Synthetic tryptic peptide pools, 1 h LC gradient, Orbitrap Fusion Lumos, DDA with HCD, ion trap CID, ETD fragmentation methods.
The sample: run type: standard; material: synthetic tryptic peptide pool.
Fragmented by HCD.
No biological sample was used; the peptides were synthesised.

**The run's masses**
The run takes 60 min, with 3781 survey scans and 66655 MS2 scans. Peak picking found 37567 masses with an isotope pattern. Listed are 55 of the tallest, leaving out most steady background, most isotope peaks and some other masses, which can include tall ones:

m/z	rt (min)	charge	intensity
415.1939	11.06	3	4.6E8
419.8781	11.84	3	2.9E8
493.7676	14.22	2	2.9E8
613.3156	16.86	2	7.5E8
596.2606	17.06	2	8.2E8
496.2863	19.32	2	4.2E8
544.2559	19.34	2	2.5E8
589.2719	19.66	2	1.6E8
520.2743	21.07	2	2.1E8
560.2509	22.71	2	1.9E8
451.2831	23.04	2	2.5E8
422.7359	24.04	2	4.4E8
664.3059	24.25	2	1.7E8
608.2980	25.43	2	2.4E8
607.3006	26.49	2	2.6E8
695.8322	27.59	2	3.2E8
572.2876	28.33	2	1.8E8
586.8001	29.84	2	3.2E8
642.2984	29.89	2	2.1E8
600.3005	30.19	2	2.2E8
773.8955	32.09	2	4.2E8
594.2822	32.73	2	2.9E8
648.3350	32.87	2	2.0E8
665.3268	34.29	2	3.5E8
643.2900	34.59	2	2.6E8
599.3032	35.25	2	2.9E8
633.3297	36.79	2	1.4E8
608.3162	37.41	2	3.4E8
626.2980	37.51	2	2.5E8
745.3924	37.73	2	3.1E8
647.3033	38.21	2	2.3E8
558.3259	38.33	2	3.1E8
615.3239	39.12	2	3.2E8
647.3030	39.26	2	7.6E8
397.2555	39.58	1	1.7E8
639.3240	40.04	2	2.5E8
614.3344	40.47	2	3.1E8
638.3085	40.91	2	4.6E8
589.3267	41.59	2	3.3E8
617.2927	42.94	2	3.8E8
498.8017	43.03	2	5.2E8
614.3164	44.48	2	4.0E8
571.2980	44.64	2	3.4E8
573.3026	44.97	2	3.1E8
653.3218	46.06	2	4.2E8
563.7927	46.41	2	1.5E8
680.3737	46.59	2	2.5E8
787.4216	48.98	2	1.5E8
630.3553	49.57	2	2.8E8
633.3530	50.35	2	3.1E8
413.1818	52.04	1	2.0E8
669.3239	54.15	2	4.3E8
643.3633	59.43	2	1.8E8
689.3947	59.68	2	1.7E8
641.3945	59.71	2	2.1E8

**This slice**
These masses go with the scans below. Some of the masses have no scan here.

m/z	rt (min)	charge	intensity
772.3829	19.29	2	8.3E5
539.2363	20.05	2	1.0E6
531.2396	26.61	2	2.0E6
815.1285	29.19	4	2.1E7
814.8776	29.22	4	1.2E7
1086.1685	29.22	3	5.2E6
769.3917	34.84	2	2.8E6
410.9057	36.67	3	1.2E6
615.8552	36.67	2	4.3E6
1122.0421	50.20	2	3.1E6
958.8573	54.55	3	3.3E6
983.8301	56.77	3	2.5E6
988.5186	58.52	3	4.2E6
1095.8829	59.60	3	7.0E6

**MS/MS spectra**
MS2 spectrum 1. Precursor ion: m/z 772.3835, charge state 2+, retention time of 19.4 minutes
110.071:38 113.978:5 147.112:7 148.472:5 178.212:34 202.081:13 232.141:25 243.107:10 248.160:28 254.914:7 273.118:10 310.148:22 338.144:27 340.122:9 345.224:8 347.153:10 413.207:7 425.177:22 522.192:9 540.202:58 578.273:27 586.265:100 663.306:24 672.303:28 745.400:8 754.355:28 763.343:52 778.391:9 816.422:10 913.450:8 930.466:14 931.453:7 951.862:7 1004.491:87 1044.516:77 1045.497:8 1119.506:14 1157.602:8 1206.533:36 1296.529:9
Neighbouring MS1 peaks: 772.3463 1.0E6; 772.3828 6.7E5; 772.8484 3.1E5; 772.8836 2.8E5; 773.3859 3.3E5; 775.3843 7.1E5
Matches: {"SNANINNANNTALGR": "99%"}
Assigned peaks: 202.081 -> b2, 232.141 -> y2, 273.118 -> b3, 345.224 -> y3, 413.207 -> internal-NANI, 745.400 -> y7, 816.422 -> y8, 913.450 -> y9-NH3, 930.466 -> y9, 1044.516 -> y10, 1157.602 -> y11

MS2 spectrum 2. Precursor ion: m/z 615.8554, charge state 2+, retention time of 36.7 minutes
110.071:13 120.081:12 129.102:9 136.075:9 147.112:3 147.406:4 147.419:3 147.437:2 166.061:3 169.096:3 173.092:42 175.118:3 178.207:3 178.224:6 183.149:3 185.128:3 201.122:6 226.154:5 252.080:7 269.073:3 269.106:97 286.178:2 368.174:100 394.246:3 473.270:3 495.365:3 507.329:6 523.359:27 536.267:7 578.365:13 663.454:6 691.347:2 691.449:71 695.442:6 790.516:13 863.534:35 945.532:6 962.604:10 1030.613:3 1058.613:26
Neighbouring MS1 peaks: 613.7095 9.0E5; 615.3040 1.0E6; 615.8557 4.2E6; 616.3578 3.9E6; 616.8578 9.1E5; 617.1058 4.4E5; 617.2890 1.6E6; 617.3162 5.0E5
Matches: {"MHVPAPKLALPG": "90%"}
Assigned peaks: 110.071 -> Imm-H, 169.096 -> internal-PA, 173.092 -> y2, 185.128 -> internal-LA, 226.154 -> internal-PK, 269.106 -> b2, 286.178 -> y3, 368.174 -> b3, 394.246 -> internal-PAPK, 473.270 -> b9 2+, 507.329 -> internal-PAPKL, 523.359 -> internal-PKLAL, 536.267 -> b5, 578.365 -> internal-PAPKLA, 695.442 -> y7, 863.534 -> y9, 945.532 -> b9, 962.604 -> y10, 1030.613 -> a10, 1058.613 -> b10

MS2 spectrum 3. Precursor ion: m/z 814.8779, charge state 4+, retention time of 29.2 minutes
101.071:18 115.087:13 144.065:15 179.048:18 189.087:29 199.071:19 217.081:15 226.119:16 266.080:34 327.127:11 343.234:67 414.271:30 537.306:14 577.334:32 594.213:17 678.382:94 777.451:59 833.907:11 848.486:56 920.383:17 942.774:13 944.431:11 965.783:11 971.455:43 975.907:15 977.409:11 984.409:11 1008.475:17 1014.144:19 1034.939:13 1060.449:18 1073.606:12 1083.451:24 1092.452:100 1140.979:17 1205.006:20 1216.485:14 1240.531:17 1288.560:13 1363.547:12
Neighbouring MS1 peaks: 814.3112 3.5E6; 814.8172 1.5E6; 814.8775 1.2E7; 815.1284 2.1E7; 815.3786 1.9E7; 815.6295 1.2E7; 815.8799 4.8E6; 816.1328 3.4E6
Matches: {"DTQSEDRVELDSQSPHDEDPQAVTYAPVK": "99%"}
Assigned peaks: 101.071 -> Imm-Q, 189.087 -> a2, 199.071 -> b2-H2O, 217.081 -> b2, 226.119 -> internal-PQ, 327.127 -> b3-H2O, 343.234 -> y3, 414.271 -> y4, 537.306 -> y10 2+, 577.334 -> y5, 594.213 -> internal-PHDED, 678.382 -> y6, 777.451 -> y7, 833.907 -> y15 2+, 848.486 -> y8, 971.455 -> y26 3+, 1014.144 -> y27 3+, 1034.939 -> b18 2+, 1060.449 -> b9, 1073.606 -> y10, 1083.451 -> b19-H2O 2+, 1092.452 -> b19 2+, 1140.979 -> b20 2+, 1205.006 -> b21 2+, 1240.531 -> b22 2+, 1288.560 -> b11

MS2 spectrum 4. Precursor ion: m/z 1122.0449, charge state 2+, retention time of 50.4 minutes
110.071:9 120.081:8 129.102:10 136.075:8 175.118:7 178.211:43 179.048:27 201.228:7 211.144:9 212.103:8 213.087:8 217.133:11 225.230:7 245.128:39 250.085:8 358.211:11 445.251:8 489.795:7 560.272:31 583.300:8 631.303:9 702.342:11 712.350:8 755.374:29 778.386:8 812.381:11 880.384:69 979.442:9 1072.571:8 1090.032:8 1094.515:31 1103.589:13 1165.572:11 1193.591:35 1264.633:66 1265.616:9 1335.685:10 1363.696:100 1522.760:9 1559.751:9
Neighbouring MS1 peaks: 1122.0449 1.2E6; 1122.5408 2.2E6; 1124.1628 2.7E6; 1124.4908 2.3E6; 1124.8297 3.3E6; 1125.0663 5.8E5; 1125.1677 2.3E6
Matches: {"VIEEHFGPNAVAVPFLSDAAC(cam)": "90%"}
Assigned peaks: 110.071 -> Imm-H, 120.081 -> Imm-F, 179.048 -> y1, 212.103 -> internal-PN, 217.133 -> internal-PF-CO, 245.128 -> internal-PF, 250.085 -> y2, 358.211 -> internal-PFL, 560.272 -> internal-PFLSD, 631.303 -> internal-PFLSDA, 755.374 -> b6, 812.381 -> b7, 880.384 -> y8, 979.442 -> y9, 1094.515 -> b10, 1193.591 -> b11, 1264.633 -> b12, 1265.616 -> b12 M+1, 1335.685 -> a13, 1363.696 -> b13

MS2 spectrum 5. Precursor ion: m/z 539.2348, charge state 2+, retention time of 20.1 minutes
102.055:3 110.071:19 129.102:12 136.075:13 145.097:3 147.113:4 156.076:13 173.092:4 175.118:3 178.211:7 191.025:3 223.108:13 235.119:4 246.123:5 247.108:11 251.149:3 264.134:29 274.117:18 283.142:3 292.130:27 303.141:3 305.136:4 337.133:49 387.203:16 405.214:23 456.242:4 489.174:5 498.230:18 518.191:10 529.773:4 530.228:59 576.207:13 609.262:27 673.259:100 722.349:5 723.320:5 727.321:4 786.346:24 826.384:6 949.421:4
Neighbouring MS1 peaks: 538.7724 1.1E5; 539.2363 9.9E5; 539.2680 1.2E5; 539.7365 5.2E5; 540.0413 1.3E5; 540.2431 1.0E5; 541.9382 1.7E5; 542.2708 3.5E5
Matches: {"QYLPSGM(ox)EH": "99%"}
Assigned peaks: 102.055 -> Imm-E, 110.071 -> Imm-H, 136.075 -> Imm-Y, 156.076 -> y1, 264.134 -> a2, 274.117 -> b2-H2O, 292.130 -> b2, 305.136 -> y6-CH4SO 2+, 337.133 -> y6 2+, 387.203 -> b3-H2O, 405.214 -> b3, 489.174 -> y4, 518.191 -> internal-PSGM(ox)E, 530.228 -> precursor-H2O 2+, 576.207 -> y5, 609.262 -> y6-CH4SO, 673.259 -> y6, 722.349 -> y7-CH4SO, 786.346 -> y7, 949.421 -> y8

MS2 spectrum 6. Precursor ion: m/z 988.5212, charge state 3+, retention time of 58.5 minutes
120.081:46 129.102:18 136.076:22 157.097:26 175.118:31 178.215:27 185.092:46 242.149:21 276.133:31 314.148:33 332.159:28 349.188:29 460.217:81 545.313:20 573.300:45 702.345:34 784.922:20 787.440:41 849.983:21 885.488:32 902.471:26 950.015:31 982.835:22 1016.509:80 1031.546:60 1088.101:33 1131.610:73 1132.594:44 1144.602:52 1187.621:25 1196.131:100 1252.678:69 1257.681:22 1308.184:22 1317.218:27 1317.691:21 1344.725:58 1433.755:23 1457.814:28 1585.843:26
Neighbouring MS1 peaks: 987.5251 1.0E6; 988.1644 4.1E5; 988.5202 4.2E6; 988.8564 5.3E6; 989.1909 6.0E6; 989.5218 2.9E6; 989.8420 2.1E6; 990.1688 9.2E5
Matches: {"PSFQLESLYEAIQLSLKNDQNSGLIR": "99%"}
Assigned peaks: 120.081 -> Imm-F, 136.076 -> Imm-Y, 157.097 -> a2, 175.118 -> y1, 185.092 -> b2, 242.149 -> internal-QL, 276.133 -> internal-FQ, 314.148 -> b3-H2O, 332.159 -> b3, 460.217 -> b4, 545.313 -> a5, 573.300 -> b5, 702.345 -> b6, 784.922 -> y14-NH3 2+, 787.440 -> y7, 849.983 -> y15 2+, 885.488 -> y16 2+, 902.471 -> b8, 950.015 -> y17 2+, 982.835 -> precursor-NH3 3+, 1016.509 -> y9, 1031.546 -> b18 2+, 1088.101 -> y19 2+, 1131.610 -> y20 2+, 1144.602 -> y10, 1187.621 -> y21-NH3 2+, 1196.131 -> y21 2+, 1252.678 -> y22 2+, 1257.681 -> y11, 1308.184 -> y23-NH3 2+, 1344.725 -> y12, 1433.755 -> y25 2+, 1457.814 -> y13, 1585.843 -> y14

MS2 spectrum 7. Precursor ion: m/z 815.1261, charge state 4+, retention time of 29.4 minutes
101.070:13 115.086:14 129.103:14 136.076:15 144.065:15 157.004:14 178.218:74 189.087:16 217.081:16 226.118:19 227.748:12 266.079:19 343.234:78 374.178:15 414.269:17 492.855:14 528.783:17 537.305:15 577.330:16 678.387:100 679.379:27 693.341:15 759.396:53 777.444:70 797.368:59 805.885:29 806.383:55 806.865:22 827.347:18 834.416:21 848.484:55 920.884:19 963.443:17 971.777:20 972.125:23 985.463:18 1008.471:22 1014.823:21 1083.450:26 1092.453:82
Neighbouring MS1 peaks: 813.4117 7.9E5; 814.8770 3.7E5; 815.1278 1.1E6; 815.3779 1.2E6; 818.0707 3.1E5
Matches: {"DTQSEDRVELDSQSPHDEDPQAVTYAPVK selected as M+1": "85%", "none of these": "15%"}
Assigned peaks: 101.070 -> Imm-Q, 129.103 -> y1-H2O, 136.076 -> Imm-Y, 189.087 -> a2, 217.081 -> b2, 226.118 -> internal-PQ, 343.234 -> y3, 414.269 -> y4, 528.783 -> y10-NH3 2+, 537.305 -> y10 2+, 577.330 -> y5, 678.387 -> y6, 679.379 -> y6 M+1, 777.444 -> y7, 827.347 -> b22 3+, 848.484 -> y8, 1083.450 -> b19-H2O 2+, 1092.453 -> b19 2+

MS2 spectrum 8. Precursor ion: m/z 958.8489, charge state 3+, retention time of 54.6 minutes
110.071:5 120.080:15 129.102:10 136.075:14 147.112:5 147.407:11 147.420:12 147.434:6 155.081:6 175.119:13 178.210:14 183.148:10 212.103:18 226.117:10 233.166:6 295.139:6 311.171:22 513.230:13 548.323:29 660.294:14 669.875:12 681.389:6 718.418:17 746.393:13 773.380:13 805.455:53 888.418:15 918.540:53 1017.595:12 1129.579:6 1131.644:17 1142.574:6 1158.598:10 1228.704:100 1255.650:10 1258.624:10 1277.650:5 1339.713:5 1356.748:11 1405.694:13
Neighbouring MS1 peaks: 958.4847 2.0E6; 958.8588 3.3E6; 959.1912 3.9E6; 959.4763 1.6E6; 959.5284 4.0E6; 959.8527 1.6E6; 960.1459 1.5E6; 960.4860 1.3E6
Matches: {"PGASAEFIDKLEFIQPNVISGIPIYR": "99%"}
Assigned peaks: 120.080 -> Imm-F, 136.075 -> Imm-Y, 155.081 -> b2, 175.119 -> y1, 212.103 -> internal-PN, 226.117 -> b3, 295.139 -> b4-H2O, 311.171 -> internal-PNV, 513.230 -> b6, 548.323 -> y4, 660.294 -> b7, 669.875 -> y12-H2O 2+, 718.418 -> y6, 773.380 -> b8, 805.455 -> y7, 888.418 -> b9, 918.540 -> y8, 1017.595 -> y9, 1129.579 -> b11, 1131.644 -> y10, 1228.704 -> y11, 1258.624 -> b12, 1339.713 -> y12-NH3, 1356.748 -> y12, 1405.694 -> b13

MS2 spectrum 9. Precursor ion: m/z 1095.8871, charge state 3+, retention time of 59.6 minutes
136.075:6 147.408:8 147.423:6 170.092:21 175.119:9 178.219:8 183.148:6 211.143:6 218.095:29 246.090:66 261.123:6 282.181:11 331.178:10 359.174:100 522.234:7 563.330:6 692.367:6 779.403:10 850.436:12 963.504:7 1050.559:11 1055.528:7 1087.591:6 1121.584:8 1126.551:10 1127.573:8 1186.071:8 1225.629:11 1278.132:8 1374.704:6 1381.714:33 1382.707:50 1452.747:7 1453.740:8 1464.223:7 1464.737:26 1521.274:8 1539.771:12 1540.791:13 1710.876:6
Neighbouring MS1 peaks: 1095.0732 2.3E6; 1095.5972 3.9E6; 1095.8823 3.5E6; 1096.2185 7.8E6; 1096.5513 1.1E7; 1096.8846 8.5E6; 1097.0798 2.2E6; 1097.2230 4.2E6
Matches: {"NMLYPLALSYLC(cam)HAVSAPYASLASELFQR": "99%"}
Assigned peaks: 136.075 -> Imm-Y, 175.119 -> y1, 183.148 -> internal-PL-CO, 211.143 -> internal-PL, 218.095 -> a2, 246.090 -> b2, 261.123 -> internal-YP, 282.181 -> internal-PLA, 331.178 -> a3, 359.174 -> b3, 522.234 -> b4, 563.330 -> y4, 692.367 -> y5, 779.403 -> y6, 850.436 -> y7, 963.504 -> y8, 1050.559 -> y9, 1121.584 -> y10, 1381.714 -> y12, 1382.707 -> y25 2+, 1452.747 -> y13, 1453.740 -> y13 M+1, 1464.223 -> y26 2+, 1539.771 -> y14, 1540.791 -> y14 M+1

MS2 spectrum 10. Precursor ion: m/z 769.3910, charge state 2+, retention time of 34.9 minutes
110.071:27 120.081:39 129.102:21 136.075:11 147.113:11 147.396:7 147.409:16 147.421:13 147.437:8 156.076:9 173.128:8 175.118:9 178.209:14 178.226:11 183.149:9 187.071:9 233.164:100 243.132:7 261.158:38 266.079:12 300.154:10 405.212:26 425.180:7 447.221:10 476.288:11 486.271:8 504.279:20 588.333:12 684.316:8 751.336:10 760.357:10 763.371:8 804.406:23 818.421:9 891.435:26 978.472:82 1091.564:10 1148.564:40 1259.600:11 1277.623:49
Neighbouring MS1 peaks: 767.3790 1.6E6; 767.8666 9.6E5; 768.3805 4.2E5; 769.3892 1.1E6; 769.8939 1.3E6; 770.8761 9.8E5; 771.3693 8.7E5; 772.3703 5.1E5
Matches: {"FIEGLSSTDAEQLK": "99%"}
Assigned peaks: 120.081 -> Imm-F, 129.102 -> y1-H2O, 147.113 -> y1, 187.071 -> internal-EG, 233.164 -> a2, 243.132 -> internal-IE, 261.158 -> b2, 300.154 -> internal-IEG, 447.221 -> b4, 588.333 -> y5, 804.406 -> y7, 891.435 -> y8, 978.472 -> y9, 1091.564 -> y10, 1148.564 -> y11, 1259.600 -> y12-H2O, 1277.623 -> y12

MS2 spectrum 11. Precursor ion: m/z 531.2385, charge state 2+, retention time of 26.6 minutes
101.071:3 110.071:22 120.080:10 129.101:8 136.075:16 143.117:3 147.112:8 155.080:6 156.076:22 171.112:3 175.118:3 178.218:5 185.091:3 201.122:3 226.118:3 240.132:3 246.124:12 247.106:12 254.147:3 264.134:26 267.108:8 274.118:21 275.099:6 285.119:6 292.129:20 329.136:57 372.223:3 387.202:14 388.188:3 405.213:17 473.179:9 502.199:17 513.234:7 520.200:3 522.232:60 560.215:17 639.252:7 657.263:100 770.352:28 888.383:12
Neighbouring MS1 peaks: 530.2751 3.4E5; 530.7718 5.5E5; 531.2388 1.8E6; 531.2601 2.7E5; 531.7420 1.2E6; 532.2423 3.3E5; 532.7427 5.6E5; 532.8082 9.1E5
Compared with scan 5, this peptide measures about 15.99 Da lighter. Shared peaks include scan 5's b2, b3 and y1. Moved by the same mass, divided by the ion's charge: scan 5's y4 to 473.179, y5 to 560.215, y6 to 657.263, y6 2+ to 329.136, y7 to 770.352.
Matches: {"QYLPSGMEH": "99%"}
Assigned peaks: 101.071 -> a1, 110.071 -> Imm-H, 136.075 -> Imm-Y, 156.076 -> y1, 185.091 -> internal-PS, 264.134 -> a2, 267.108 -> y2-H2O, 274.118 -> b2-H2O, 275.099 -> b2-NH3, 285.119 -> y2, 292.129 -> b2, 329.136 -> y6 2+, 387.202 -> b3-H2O, 388.188 -> b3-NH3, 405.213 -> b3, 473.179 -> y4, 502.199 -> internal-PSGME, 522.232 -> precursor-H2O 2+, 560.215 -> y5, 639.252 -> y6-H2O, 657.263 -> y6, 770.352 -> y7, 888.383 -> b8-H2O

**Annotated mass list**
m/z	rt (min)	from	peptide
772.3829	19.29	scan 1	SNANINNANNTALGR
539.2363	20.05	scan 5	QYLPSGM(ox)EH
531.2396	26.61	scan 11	QYLPSGMEH
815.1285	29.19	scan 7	DTQSEDRVELDSQSPHDEDPQAVTYAPVK selected as M+1
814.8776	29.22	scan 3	DTQSEDRVELDSQSPHDEDPQAVTYAPVK
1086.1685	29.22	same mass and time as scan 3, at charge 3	DTQSEDRVELDSQSPHDEDPQAVTYAPVK
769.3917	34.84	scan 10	FIEGLSSTDAEQLK
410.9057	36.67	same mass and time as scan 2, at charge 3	MHVPAPKLALPG
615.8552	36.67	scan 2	MHVPAPKLALPG
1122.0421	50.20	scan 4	VIEEHFGPNAVAVPFLSDAAC(cam)
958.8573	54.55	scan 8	PGASAEFIDKLEFIQPNVISGIPIYR
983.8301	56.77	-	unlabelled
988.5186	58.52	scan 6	PSFQLESLYEAIQLSLKNDQNSGLIR
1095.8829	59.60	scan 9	NMLYPLALSYLC(cam)HAVSAPYASLASELFQR